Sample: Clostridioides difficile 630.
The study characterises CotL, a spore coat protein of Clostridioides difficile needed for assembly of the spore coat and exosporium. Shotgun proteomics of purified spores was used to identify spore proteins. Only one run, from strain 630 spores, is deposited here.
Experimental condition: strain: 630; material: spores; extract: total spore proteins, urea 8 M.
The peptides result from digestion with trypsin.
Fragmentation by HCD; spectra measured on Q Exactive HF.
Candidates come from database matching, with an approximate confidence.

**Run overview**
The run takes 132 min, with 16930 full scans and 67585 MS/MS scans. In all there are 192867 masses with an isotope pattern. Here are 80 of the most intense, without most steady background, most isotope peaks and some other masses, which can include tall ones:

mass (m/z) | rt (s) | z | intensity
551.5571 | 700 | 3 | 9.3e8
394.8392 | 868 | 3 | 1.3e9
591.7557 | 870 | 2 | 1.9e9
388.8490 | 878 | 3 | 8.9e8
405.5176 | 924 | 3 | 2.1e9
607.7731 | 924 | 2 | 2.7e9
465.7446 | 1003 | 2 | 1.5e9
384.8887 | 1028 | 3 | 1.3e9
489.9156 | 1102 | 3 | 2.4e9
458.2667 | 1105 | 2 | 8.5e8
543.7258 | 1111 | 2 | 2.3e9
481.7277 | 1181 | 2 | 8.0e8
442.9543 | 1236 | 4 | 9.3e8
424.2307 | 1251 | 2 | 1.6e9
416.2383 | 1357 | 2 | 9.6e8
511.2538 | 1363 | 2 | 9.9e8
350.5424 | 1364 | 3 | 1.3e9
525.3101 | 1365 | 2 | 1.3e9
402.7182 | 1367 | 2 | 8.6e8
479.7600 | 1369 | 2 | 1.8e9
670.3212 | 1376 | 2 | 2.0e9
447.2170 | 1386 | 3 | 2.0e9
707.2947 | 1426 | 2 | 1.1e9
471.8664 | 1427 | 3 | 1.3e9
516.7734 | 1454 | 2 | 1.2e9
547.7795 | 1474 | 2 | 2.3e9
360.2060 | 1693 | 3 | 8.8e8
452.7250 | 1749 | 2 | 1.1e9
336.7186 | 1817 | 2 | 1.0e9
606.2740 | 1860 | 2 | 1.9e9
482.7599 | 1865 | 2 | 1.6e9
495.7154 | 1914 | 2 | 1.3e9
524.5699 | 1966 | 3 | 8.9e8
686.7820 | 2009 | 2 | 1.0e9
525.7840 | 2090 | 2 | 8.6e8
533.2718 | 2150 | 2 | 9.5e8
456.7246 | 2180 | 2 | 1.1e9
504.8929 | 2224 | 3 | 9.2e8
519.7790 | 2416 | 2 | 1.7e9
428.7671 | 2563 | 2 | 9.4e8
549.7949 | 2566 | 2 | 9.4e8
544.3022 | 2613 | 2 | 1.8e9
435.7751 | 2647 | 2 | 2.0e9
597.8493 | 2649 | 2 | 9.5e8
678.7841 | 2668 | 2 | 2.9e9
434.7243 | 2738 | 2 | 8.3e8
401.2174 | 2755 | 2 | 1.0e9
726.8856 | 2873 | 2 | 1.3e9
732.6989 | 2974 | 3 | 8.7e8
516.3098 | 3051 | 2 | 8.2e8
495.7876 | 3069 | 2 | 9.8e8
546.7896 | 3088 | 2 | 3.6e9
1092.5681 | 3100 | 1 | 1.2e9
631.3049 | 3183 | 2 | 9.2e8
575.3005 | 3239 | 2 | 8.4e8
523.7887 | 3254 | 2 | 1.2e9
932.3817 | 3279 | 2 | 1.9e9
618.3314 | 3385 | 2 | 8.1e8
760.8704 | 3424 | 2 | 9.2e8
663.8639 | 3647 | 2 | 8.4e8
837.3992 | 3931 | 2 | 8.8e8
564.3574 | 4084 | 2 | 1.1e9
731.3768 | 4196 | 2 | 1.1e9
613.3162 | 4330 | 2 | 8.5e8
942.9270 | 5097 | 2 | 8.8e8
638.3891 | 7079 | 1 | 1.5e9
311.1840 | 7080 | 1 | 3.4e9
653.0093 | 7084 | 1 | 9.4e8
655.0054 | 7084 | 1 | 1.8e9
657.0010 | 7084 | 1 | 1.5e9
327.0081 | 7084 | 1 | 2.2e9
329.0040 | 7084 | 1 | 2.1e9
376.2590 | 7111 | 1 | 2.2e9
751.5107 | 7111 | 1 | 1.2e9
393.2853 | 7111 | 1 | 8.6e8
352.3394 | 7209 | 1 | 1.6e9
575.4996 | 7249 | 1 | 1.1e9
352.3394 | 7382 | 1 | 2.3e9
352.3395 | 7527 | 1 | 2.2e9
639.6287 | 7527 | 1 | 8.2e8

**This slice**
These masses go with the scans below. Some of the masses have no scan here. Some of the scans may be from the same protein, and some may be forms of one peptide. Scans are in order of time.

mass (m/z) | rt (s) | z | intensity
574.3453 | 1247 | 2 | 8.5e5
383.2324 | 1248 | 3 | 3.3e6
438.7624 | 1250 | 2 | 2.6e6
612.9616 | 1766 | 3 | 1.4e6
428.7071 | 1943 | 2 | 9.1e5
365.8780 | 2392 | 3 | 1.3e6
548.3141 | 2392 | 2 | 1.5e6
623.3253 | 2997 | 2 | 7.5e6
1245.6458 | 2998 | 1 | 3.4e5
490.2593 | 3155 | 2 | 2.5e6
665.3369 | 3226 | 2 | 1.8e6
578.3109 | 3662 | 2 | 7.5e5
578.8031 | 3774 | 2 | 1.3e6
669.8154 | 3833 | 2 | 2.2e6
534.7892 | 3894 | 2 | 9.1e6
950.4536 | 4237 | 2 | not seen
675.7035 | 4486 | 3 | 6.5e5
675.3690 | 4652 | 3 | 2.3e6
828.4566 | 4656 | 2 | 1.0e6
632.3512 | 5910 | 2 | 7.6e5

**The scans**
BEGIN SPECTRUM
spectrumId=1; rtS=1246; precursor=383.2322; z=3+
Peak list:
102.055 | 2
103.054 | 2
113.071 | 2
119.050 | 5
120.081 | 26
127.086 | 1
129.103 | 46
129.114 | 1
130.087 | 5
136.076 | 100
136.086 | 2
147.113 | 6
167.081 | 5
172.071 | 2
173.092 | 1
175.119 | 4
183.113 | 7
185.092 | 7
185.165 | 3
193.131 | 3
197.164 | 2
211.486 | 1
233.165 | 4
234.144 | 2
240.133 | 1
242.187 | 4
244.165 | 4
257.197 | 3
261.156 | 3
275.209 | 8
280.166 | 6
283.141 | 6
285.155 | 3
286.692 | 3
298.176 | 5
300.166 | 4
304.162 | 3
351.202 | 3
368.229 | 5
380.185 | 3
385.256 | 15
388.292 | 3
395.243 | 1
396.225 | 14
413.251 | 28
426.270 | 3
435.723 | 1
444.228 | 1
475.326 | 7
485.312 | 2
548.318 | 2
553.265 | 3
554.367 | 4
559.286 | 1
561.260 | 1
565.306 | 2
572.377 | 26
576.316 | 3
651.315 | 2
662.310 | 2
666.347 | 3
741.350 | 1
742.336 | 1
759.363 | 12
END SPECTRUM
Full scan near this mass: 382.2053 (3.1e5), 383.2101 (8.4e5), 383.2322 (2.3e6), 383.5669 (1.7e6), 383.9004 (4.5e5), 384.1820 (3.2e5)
Labelled peaks:
  129.103 y1-H2O
  130.087 y1-NH3
  136.076 immonium Y
  147.113 y1
  167.081 int. PS-H2O
  172.071 int. GN
  185.092 int. PS
  242.187 int. IK
  257.197 y2-H2O
  275.209 y2
  280.166 int. PSI-H2O
  283.141 b3-NH3
  285.155 int. GNI
  286.692 y5 2+
  298.176 int. PSI
  300.166 b3
  368.229 y6 2+
  385.256 a4
  388.292 y3
  395.243 b4-H2O
  396.225 b4-NH3
  413.251 b4
  426.270 int. PSIK
  475.326 y4
  548.318 a5
  554.367 y5-H2O
  559.286 b5-NH3
  572.377 y5
  576.316 b5
Best match: KGNIYPSIKK
Certainty: firm
Lower-ranked matches: none close
From: CRISPR-associated negative autoregulator (CD630_24530, Q182E1)

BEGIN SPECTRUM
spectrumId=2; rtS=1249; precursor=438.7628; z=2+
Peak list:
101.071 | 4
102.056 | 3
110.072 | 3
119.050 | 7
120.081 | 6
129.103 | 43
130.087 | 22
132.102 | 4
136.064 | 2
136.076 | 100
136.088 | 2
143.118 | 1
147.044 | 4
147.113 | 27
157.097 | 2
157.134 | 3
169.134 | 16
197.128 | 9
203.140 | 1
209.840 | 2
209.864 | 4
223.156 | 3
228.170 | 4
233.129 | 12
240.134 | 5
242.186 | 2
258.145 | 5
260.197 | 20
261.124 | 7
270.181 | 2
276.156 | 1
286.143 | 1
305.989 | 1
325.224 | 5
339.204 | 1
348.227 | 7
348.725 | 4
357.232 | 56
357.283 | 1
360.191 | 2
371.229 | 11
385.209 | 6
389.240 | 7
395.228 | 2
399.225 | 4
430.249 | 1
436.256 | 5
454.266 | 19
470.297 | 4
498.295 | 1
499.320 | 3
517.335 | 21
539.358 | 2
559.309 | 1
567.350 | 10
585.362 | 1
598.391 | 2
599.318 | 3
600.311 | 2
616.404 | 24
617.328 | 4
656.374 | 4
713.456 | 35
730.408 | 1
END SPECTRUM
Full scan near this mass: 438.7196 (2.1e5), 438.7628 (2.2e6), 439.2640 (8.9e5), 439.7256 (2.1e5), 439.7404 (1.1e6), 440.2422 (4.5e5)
Labelled peaks:
  102.056 immonium E
  129.103 y1-H2O
  130.087 y1-NH3
  136.076 immonium Y
  147.113 y1
  169.134 int. PV-CO
  197.128 int. PV
  228.170 int. VK
  233.129 a2
  240.134 int. KE-H2O
  242.186 y2-H2O
  258.145 int. KE
  260.197 y2
  261.124 b2
  325.224 int. PVK
  348.227 y6-H2O 2+
  357.232 y6 2+
  360.191 b3
  371.229 y3-H2O
  389.240 y3
  430.249 precursor-NH3 2+
  454.266 int. PVKE
  470.297 int. VKEI
  499.320 y4-H2O
  517.335 y4
  567.350 int. PVKEI
  598.391 y5-H2O
  599.318 b5-H2O
  616.404 y5
  617.328 b5
  713.456 y6
  730.408 b6
Best match: YPVKEIK
Certainty: firm
Lower-ranked matches: none close
From: CRISPR-associated negative autoregulator (CD630_24530, Q182E1)

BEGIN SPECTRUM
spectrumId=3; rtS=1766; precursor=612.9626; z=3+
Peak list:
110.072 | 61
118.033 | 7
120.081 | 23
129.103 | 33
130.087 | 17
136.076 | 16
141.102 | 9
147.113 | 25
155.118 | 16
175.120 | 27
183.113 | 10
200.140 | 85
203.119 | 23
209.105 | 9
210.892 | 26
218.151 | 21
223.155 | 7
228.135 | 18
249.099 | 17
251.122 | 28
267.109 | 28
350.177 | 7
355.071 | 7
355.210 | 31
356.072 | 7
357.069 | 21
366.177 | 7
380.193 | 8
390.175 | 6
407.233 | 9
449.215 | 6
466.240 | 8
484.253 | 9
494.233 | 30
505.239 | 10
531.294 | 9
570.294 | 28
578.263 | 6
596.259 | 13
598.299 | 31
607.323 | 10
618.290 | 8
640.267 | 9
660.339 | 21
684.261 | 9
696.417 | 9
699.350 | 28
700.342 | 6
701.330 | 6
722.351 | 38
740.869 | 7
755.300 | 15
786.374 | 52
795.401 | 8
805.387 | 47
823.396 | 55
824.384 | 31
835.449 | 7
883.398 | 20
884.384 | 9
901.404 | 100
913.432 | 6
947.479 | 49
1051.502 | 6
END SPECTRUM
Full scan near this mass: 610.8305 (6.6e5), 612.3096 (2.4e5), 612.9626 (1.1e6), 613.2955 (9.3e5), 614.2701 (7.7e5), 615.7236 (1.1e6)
Labelled peaks:
  110.072 immonium H
  129.103 y1-H2O
  130.087 y1-NH3
  147.113 y1
  200.140 a2
  209.105 int. HA
  218.151 y2
  228.135 b2
  249.099 int. EH-H2O
  267.109 int. EH
  350.177 y6 2+
  355.210 y3
  366.177 int. HLD
  380.193 int. IEH
  466.240 y4-H2O
  484.253 y4
  494.233 b4
  598.299 y5
  607.323 b5
  699.350 y6
  722.351 b6
  740.869 y13 2+
  786.374 y7
  795.401 a7
  805.387 y14 2+
  823.396 b7
  883.398 y8-H2O
  884.384 y8-NH3
  901.404 y8
  1051.502 b9
Best match: NIEHLDTIDSTNEHAK
Certainty: firm
Lower-ranked matches: none close
From: Bifunctional ligase/repressor BirA (birA, Q181F8)

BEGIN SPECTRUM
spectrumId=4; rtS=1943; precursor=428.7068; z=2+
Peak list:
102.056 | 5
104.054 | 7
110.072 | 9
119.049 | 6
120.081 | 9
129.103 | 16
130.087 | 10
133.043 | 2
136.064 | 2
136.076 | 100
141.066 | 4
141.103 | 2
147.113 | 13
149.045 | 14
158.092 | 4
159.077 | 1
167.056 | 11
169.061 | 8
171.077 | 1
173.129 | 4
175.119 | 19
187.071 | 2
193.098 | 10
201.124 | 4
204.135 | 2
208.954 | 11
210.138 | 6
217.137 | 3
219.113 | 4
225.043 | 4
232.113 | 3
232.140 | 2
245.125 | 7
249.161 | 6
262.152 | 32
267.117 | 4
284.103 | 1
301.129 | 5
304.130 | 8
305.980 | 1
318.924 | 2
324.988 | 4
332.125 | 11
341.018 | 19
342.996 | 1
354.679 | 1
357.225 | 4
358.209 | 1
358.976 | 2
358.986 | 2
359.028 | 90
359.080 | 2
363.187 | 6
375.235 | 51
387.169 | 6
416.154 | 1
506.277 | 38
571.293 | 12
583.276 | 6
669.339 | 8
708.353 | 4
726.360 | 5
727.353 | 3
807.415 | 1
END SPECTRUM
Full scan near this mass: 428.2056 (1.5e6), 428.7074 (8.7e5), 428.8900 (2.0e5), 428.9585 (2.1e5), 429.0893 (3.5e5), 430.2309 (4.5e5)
Labelled peaks:
  102.056 a1
  104.054 immonium M
  136.076 immonium Y
  158.092 y1-NH3
  159.077 a2
  169.061 b2-H2O
  173.129 int. LS-CO
  175.119 y1
  187.071 b2
  201.124 int. LS
  245.125 y2-NH3
  262.152 y2
  332.125 b3-H2O
  354.679 y6-H2O 2+
  357.225 y3-H2O
  358.209 y3-NH3
  375.235 y3
  506.277 y4
  669.339 y5
  708.353 y6-H2O
  726.360 y6
Best match: EGYMLSR with an M+1 precursor
Certainty: firm
Lower-ranked matches: none close
From: Bifunctional ligase/repressor BirA (birA, Q181F8)

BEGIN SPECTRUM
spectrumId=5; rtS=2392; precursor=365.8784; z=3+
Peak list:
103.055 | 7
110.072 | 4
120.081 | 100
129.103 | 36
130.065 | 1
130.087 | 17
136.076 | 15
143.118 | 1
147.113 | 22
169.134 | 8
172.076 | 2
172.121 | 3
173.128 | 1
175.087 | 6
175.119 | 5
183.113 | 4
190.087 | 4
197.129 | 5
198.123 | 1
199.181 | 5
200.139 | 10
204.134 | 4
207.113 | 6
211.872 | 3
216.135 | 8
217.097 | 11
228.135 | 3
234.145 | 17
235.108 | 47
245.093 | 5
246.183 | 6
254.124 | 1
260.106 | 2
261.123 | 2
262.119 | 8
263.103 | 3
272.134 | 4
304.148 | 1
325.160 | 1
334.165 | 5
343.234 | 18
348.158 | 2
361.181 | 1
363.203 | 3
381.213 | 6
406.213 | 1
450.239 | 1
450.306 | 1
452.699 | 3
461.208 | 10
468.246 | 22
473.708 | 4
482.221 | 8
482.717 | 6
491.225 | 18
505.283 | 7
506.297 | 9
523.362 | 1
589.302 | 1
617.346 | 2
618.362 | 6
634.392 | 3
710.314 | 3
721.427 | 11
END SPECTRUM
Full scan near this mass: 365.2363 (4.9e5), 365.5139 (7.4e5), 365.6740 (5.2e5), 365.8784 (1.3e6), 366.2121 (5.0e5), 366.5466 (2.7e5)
Labelled peaks:
  120.081 immonium F
  129.103 y1-H2O
  130.087 y1-NH3
  136.076 immonium Y
  147.113 y1
  172.121 y3 2+
  245.093 b2-NH3
  246.183 y2
  262.119 b2
  343.234 y3
  506.297 y4
  634.392 y5
  721.427 y6
Best match: FNLSKYPVK
Certainty: firm
Lower-ranked matches: none close
From: CRISPR-associated negative autoregulator (CD630_24530, Q182E1)

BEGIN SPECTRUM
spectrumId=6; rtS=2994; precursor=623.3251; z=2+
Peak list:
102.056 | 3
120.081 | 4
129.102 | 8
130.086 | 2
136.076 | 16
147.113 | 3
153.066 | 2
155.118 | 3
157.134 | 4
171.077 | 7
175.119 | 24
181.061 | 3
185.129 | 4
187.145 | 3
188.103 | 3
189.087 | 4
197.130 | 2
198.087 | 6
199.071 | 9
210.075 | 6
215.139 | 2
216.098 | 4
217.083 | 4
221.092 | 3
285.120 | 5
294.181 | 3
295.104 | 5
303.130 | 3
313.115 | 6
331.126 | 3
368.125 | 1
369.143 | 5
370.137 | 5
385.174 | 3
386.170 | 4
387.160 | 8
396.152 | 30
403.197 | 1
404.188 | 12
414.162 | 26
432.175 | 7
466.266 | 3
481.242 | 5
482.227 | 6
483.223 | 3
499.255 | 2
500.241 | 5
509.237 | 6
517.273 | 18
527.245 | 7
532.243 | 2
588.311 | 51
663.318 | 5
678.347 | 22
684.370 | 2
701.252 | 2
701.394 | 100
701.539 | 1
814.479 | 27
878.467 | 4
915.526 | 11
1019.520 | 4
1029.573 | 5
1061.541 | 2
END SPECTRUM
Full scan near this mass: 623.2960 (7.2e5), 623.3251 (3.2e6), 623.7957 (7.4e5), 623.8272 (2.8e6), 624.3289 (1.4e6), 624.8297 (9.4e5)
Labelled peaks:
  102.056 a1
  157.134 int. LA-CO
  175.119 y1
  185.129 int. LA
  187.145 int. TI-CO
  188.103 int. NT-CO
  189.087 a2
  197.130 int. TI-H2O
  198.087 int. NT-H2O
  199.071 b2-H2O
  215.139 int. TI
  216.098 int. NT
  217.083 b2
  303.130 a3
  313.115 b3-H2O
  331.126 b3
  387.160 y3-NH3
  404.188 y3
  414.162 b4-H2O
  432.175 b4
  500.241 y4-NH3
  517.273 y4
  527.245 b5-H2O
  588.311 y5
  684.370 y6-NH3
  701.394 y6
  814.479 y7
  915.526 y8
  1029.573 y9
Best match: ESNTILAINDR
Certainty: firm
Lower-ranked matches: none close
From: CRISPR-associated negative autoregulator (CD630_24530, Q182E1)

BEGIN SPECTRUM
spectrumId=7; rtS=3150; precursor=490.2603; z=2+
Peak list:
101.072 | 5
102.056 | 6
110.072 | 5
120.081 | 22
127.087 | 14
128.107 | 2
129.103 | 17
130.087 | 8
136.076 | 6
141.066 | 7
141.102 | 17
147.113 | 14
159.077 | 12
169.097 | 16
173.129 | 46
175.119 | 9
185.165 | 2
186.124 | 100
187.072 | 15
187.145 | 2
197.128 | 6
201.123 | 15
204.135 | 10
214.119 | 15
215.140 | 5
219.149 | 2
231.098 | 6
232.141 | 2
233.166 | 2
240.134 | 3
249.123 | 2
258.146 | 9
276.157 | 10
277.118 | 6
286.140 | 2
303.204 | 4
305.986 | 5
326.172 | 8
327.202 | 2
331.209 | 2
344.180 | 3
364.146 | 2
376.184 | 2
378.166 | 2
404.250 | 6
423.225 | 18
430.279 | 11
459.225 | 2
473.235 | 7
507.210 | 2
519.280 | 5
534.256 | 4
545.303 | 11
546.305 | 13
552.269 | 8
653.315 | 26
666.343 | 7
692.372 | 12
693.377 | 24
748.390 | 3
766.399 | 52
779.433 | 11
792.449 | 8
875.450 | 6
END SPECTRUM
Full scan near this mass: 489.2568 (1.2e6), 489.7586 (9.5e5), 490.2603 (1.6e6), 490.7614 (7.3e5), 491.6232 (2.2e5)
Labelled peaks:
  102.056 immonium E
  120.081 immonium F
  129.103 y1-H2O
  130.087 y1-NH3
  147.113 y1
  186.124 a2
  187.145 int. LT-CO
  197.128 int. LT-H2O
  214.119 b2
  215.140 int. LT
  231.098 int. TE
  249.123 int. EF-CO
  258.146 y2-H2O
  276.157 y2
  277.118 int. EF
  326.172 int. LTE-H2O
  327.202 b3
  344.180 int. LTE
  378.166 int. TEF
  423.225 y3
  507.210 int. TEFE
  534.256 y4-H2O
  552.269 y4
  653.315 y5
  748.390 y6-H2O
  766.399 y6
Best match: NVLTEFEK
Certainty: firm
Lower-ranked matches: none close
From: Bifunctional ligase/repressor BirA (birA, Q181F8)

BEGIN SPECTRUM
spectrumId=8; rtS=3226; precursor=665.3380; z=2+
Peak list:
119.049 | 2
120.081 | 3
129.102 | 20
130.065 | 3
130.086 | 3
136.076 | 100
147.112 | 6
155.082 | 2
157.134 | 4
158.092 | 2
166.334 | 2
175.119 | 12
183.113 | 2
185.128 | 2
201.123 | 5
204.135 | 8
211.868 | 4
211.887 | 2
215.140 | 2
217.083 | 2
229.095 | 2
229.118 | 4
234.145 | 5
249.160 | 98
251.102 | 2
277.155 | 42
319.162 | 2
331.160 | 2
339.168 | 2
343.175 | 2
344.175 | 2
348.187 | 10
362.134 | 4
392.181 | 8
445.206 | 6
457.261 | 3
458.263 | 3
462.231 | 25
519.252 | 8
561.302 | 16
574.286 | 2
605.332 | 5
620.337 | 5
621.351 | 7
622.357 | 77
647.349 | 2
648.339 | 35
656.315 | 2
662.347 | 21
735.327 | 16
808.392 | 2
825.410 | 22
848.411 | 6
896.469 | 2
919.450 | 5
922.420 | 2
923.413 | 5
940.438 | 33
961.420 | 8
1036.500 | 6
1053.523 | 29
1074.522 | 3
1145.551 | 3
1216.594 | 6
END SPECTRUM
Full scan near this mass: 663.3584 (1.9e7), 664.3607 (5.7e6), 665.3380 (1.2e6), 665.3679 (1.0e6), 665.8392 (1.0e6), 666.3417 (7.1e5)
Labelled peaks:
  129.102 y1-H2O
  130.086 y1-NH3
  136.076 immonium Y
  147.112 y1
  183.113 int. TV-H2O
  201.123 int. TV
  229.095 int. NN
  229.118 int. LD
  234.145 y2
  249.160 a2
  277.155 b2
  331.160 y3-NH3
  348.187 y3
  392.181 int. YLD
  445.206 y4-NH3
  462.231 y4
  561.302 y5
  662.347 y6
  808.392 y7-NH3
  825.410 y7
  922.420 y8-H2O
  923.413 y8-NH3
  940.438 y8
  1036.500 y9-NH3
  1053.523 y9
  1216.594 y10
Best match: LYLDYTVNNSK
Certainty: firm
Lower-ranked matches: none close
From: Bifunctional ligase/repressor BirA (birA, Q181F8)

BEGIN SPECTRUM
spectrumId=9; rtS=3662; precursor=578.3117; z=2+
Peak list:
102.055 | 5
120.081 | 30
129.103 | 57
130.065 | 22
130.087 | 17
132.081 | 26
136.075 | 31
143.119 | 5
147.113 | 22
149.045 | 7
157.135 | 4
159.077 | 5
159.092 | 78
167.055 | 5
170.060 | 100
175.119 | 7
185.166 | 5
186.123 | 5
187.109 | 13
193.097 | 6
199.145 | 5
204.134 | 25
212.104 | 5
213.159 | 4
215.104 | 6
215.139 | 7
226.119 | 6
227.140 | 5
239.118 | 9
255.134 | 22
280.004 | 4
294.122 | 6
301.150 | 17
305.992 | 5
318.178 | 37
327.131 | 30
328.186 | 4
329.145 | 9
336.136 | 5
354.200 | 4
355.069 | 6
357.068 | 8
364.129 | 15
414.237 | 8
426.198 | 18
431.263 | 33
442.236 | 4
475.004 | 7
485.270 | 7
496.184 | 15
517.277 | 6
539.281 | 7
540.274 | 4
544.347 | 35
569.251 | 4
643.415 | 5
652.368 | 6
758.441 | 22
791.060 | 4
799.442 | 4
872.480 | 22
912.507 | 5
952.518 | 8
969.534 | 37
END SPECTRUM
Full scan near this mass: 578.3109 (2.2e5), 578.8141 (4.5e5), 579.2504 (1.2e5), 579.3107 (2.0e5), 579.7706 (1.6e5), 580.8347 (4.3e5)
Labelled peaks:
  129.103 y1-H2O
  130.087 y1-NH3
  147.113 y1
  159.092 immonium W
  185.166 int. VI-CO
  186.123 y2-H2O
  187.109 y2-NH3
  204.134 y2
  212.104 int. PN
  213.159 int. VI
  215.104 int. DV
  301.150 y3-NH3
  318.178 y3
  327.131 int. PND
  328.186 int. DVI
  329.145 int. NDV
  414.237 y4-NH3
  426.198 int. PNDV
  431.263 y4
  485.270 y9 2+
  496.184 b4-NH3
  539.281 int. PNDVI
  544.347 y5
  643.415 y6
  652.368 int. PNDVIL
  758.441 y7
  872.480 y8
  952.518 y9-NH3
  969.534 y9
Best match: WPNDVILNGK
Certainty: firm
Lower-ranked matches: none close
From: Bifunctional ligase/repressor BirA (birA, Q181F8)

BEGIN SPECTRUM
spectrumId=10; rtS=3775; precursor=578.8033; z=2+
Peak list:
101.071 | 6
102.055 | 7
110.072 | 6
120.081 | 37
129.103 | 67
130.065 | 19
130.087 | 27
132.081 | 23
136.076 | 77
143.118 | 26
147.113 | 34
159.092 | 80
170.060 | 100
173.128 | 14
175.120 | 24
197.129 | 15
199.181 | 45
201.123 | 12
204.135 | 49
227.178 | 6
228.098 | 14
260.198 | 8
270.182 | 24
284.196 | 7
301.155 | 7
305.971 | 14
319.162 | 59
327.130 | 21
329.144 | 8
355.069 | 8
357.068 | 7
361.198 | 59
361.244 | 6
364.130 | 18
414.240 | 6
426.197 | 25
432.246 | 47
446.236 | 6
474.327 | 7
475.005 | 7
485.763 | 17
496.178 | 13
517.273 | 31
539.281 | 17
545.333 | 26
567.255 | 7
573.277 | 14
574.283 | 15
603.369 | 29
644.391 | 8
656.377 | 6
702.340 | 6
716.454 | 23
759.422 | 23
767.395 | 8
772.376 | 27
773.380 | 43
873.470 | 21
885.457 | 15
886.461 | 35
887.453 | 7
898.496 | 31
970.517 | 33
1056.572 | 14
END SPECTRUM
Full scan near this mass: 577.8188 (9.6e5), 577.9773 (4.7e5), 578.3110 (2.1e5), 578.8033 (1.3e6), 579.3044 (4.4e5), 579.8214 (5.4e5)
Relative to scan 9, the neutral mass is about 0.98 Da heavier. Recurring here: scan 9's y1 and y2. Shifted by that mass: scan 9's y3 to 319.162, y4 to 432.246, y5 to 545.333, y6 to 644.391, y7 to 759.422.
Labelled peaks:
  129.103 y1-H2O
  130.087 y1-NH3
  147.113 y1
  159.092 immonium W
  204.135 y2
  319.162 y3
  327.130 int. PND
  329.144 int. NDV
  426.197 int. PNDV
  432.246 y4
  485.763 y9 2+
  496.178 b4-NH3
  539.281 int. PNDVI
  545.333 y5
  644.391 y6
  759.422 y7
  873.470 y8
  970.517 y9
Best match: WPNDVILN[+0.9840]GK
Certainty: firm
Lower-ranked matches: none close
From: Bifunctional ligase/repressor BirA (birA, Q181F8)

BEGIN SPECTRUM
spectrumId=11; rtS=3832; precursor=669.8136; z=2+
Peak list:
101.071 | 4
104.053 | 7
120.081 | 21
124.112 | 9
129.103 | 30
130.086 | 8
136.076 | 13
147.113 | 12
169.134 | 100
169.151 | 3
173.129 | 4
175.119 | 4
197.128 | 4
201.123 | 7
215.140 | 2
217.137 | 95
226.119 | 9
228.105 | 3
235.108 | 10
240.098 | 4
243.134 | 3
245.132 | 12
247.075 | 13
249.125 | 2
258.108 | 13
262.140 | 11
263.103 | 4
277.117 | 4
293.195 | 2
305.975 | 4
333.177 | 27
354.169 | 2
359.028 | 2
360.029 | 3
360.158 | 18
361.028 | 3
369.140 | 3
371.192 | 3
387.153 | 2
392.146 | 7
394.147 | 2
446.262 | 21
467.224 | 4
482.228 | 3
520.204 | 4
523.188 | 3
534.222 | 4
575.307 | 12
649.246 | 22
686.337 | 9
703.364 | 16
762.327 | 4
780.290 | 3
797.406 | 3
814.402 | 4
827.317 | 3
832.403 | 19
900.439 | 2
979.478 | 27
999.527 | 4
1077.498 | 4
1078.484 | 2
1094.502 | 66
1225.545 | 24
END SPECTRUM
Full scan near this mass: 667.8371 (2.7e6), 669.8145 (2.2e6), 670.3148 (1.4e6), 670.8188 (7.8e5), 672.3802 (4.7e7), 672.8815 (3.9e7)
Labelled peaks:
  101.071 immonium Q
  104.053 immonium M
  120.081 immonium F
  129.103 y1-H2O
  130.086 y1-NH3
  147.113 y1
  215.140 int. EI-CO
  217.137 a2
  235.108 int. DF-CO
  240.098 int. EQ-H2O
  243.134 int. EI
  245.132 b2
  247.075 int. MD
  249.125 int. FE-CO
  258.108 int. EQ
  262.140 y2
  263.103 int. DF
  277.117 int. FE
  333.177 y3
  360.158 b3
  369.140 int. EQE-H2O
  371.192 int. QEI
  387.153 int. EQE
  392.146 int. DFE
  394.147 int. MDF
  446.262 y4
  520.204 int. DFEQ
  523.188 int. MDFE
  534.222 int. FEQE
  575.307 y5
  686.337 y6-NH3
  703.364 y6
  814.402 y7-H2O
  832.403 y7
  979.478 y8
  1077.498 b9
  1094.502 y9
  1225.545 y10
Best match: IMDFEQEIADK
Certainty: firm
Lower-ranked matches: none close
From: Bifunctional ligase/repressor BirA (birA, Q181F8)

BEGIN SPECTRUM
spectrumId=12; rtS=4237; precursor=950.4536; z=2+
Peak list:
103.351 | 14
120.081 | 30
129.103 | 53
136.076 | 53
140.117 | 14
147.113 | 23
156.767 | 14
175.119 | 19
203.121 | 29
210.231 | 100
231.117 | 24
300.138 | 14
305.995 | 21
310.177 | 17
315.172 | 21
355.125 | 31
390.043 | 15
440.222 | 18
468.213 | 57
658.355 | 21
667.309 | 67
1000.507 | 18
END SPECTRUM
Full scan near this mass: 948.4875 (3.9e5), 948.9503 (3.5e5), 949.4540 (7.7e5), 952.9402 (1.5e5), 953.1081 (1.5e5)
Labelled peaks: none made
Best match: not identified

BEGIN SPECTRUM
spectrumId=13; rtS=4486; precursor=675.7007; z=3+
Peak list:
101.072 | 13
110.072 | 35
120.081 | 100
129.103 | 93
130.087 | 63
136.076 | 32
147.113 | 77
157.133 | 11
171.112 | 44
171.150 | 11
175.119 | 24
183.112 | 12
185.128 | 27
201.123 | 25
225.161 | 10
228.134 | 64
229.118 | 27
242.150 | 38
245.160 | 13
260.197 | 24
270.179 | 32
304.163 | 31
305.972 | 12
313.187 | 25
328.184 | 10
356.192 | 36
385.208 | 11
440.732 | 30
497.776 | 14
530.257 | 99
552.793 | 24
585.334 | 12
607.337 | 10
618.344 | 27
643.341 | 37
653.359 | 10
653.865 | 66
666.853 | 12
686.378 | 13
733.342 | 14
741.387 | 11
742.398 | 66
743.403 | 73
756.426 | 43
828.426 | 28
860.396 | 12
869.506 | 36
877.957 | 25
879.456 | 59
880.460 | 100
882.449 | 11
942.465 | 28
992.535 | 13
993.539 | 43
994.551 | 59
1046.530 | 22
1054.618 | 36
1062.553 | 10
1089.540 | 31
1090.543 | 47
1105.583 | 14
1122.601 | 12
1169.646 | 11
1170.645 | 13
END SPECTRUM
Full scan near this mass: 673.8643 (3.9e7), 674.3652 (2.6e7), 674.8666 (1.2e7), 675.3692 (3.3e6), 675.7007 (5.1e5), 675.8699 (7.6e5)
Labelled peaks:
  171.112 b2
  175.119 y1
  270.179 b3
  304.163 y2
  328.184 int. VVE
  385.208 int. GVVE
  530.257 y4
  585.334 y10 2+
  643.341 y5
  756.426 y6
  828.426 y14 2+
  869.506 y7
  877.957 y15 2+
  1054.618 y9
  1169.646 y10
  1170.645 y10 M+1
Best match: IGVVEVEEDGKLLLPEER with an M+1 precursor
Certainty: firm
Lower-ranked matches: none close
From: CRISPR-associated negative autoregulator (CD630_24530, Q182E1)

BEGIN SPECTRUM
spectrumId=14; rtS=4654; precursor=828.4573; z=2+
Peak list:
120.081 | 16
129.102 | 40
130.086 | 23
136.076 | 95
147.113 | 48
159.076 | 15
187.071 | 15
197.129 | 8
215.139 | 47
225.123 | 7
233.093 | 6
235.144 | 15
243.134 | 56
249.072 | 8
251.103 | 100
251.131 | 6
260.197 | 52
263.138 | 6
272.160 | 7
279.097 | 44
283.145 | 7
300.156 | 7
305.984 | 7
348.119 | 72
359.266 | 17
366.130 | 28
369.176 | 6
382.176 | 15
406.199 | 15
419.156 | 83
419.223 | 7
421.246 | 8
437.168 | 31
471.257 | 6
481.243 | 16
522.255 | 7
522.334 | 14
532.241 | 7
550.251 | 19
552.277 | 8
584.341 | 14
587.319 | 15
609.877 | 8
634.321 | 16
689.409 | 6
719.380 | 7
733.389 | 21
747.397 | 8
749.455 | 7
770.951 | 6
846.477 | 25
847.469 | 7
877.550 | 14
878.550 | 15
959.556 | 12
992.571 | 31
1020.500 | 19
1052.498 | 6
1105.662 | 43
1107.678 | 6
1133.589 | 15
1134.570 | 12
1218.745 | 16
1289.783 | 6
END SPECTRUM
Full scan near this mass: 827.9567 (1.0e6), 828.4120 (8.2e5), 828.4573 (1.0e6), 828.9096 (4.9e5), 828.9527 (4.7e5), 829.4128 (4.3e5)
Labelled peaks:
  129.102 y1-H2O
  130.086 y1-NH3
  136.076 immonium Y
  147.113 y1
  159.076 int. SA
  235.144 int. YV-CO
  251.103 a2
  260.197 y2
  263.138 int. YV
  272.160 int. SAI
  279.097 b2
  348.119 b3-H2O
  359.266 y3
  366.130 b3
  419.156 b4-H2O
  437.168 b4
  471.257 int. IDKN
  522.255 a5
  522.334 y4
  532.241 b5-H2O
  550.251 b5
  609.877 y10 2+
  749.455 y6
  877.550 y7
  878.550 y7 M+1
  992.571 y8
  1020.500 b9
  1105.662 y9
  1133.589 b10
  1218.745 y10
  1289.783 y11
Best match: DYSAIIDKNIYVLK with an M+1 precursor
Certainty: firm
Lower-ranked matches: none close
From: Bifunctional ligase/repressor BirA (birA, Q181F8)

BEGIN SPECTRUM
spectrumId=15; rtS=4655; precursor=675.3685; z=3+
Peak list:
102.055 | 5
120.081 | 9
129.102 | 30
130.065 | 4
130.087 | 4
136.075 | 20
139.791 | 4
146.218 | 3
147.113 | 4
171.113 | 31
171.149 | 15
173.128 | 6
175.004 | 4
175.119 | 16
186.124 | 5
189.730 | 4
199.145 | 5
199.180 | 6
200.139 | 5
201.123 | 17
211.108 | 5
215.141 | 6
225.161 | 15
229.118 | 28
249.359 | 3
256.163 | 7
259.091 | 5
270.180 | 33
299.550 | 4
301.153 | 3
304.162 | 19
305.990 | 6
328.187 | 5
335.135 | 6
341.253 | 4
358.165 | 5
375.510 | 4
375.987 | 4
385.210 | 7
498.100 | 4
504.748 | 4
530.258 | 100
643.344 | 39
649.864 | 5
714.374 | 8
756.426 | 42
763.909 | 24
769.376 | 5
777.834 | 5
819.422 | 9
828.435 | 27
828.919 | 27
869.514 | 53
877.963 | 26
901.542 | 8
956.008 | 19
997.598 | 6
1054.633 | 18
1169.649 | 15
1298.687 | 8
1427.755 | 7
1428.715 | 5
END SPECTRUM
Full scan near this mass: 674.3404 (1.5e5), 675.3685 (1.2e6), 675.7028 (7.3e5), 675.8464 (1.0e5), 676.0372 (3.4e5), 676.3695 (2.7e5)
Labelled peaks:
  102.055 immonium E
  171.113 b2
  171.149 int. VV-CO
  175.119 y1
  186.124 int. GK
  199.145 int. VV
  201.123 int. VE-CO
  211.108 int. VE-H2O
  229.118 int. VE
  259.091 int. EE
  270.180 b3
  301.153 int. DGK
  304.162 y2
  328.187 int. VVE
  385.210 int. GVVE
  530.258 y4
  643.344 y5
  714.374 y12 2+
  756.426 y6
  763.909 y13 2+
  819.422 y14-H2O 2+
  828.435 y14 2+
  869.514 y7
  877.963 y15 2+
  956.008 y17 2+
  997.598 y8
  1054.633 y9
  1169.649 y10
  1298.687 y11
  1427.755 y12
Best match: IGVVEVEEDGKLLLPEER
Certainty: firm
Lower-ranked matches: none close
From: CRISPR-associated negative autoregulator (CD630_24530, Q182E1)

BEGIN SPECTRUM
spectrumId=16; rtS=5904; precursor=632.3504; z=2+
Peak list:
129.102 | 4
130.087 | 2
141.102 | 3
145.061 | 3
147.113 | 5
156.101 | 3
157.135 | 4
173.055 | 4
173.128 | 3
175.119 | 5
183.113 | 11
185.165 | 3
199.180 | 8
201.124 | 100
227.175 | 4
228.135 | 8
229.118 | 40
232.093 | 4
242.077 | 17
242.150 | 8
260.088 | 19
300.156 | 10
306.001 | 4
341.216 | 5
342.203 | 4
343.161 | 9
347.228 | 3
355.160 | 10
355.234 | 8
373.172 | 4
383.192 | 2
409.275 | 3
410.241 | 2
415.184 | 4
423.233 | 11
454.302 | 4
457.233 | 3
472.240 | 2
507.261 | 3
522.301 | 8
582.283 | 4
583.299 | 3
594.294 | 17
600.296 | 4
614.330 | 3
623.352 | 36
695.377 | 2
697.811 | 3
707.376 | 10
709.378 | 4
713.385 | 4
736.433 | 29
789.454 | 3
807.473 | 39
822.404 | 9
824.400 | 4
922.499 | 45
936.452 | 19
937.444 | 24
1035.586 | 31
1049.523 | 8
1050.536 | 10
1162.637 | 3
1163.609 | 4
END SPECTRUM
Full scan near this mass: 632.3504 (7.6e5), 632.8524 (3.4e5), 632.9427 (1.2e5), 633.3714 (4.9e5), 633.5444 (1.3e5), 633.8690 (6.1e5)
Labelled peaks:
  175.119 y1
  199.180 int. IL-CO
  201.124 a2
  227.175 int. IL
  229.118 b2
  300.156 int. LDA
  342.203 b3
  423.233 y3
  457.233 b4
  522.301 y4
  623.352 y5
  736.433 y6
  789.454 y7-H2O
  807.473 y7
  922.499 y8
  1035.586 y9
Best match: DILDAITVFTR
Certainty: firm
Lower-ranked matches: none close
From: CRISPR-associated negative autoregulator (CD630_24530, Q182E1)

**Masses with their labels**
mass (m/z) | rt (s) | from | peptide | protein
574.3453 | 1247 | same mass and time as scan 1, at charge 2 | KGNIYPSIKK | CRISPR-associated negative autoregulator (Q182E1)
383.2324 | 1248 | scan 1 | KGNIYPSIKK | CRISPR-associated negative autoregulator (Q182E1)
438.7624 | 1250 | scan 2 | YPVKEIK | CRISPR-associated negative autoregulator (Q182E1)
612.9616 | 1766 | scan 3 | NIEHLDTIDSTNEHAK | birA
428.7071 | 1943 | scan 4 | EGYMLSR with an M+1 precursor | birA
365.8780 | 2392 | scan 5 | FNLSKYPVK | CRISPR-associated negative autoregulator (Q182E1)
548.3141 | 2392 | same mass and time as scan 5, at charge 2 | FNLSKYPVK | CRISPR-associated negative autoregulator (Q182E1)
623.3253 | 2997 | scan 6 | ESNTILAINDR | CRISPR-associated negative autoregulator (Q182E1)
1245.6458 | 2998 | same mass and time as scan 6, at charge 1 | ESNTILAINDR | CRISPR-associated negative autoregulator (Q182E1)
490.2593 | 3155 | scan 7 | NVLTEFEK | birA
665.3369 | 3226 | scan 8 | LYLDYTVNNSK | birA
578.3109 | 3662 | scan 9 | WPNDVILNGK | birA
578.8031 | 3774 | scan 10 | WPNDVILN[+0.9840]GK | birA
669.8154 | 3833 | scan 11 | IMDFEQEIADK | birA
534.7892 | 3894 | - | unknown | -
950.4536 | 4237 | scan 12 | unknown | -
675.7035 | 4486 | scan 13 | IGVVEVEEDGKLLLPEER with an M+1 precursor | CRISPR-associated negative autoregulator (Q182E1)
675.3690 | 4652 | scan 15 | IGVVEVEEDGKLLLPEER | CRISPR-associated negative autoregulator (Q182E1)
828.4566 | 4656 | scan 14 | DYSAIIDKNIYVLK with an M+1 precursor | birA
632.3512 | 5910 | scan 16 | DILDAITVFTR | CRISPR-associated negative autoregulator (Q182E1)

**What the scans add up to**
- Scans 1, 2, 5, 6, 13, 15 and 16: 6 peptides of CRISPR-associated negative autoregulator (CD630_24530, Q182E1). These scans cover residues 75-84, 191-208, 222-232, 287-297 and 309-320 of its 338 residues.
- Scans 3, 4, 7, 8, 9, 10, 11 and 14: 7 peptides of Bifunctional ligase/repressor BirA (birA, Q181F8). These scans cover residues 82-97, 174-183, 212-222, 229-235, 241-259 and 268-281 of its 325 residues.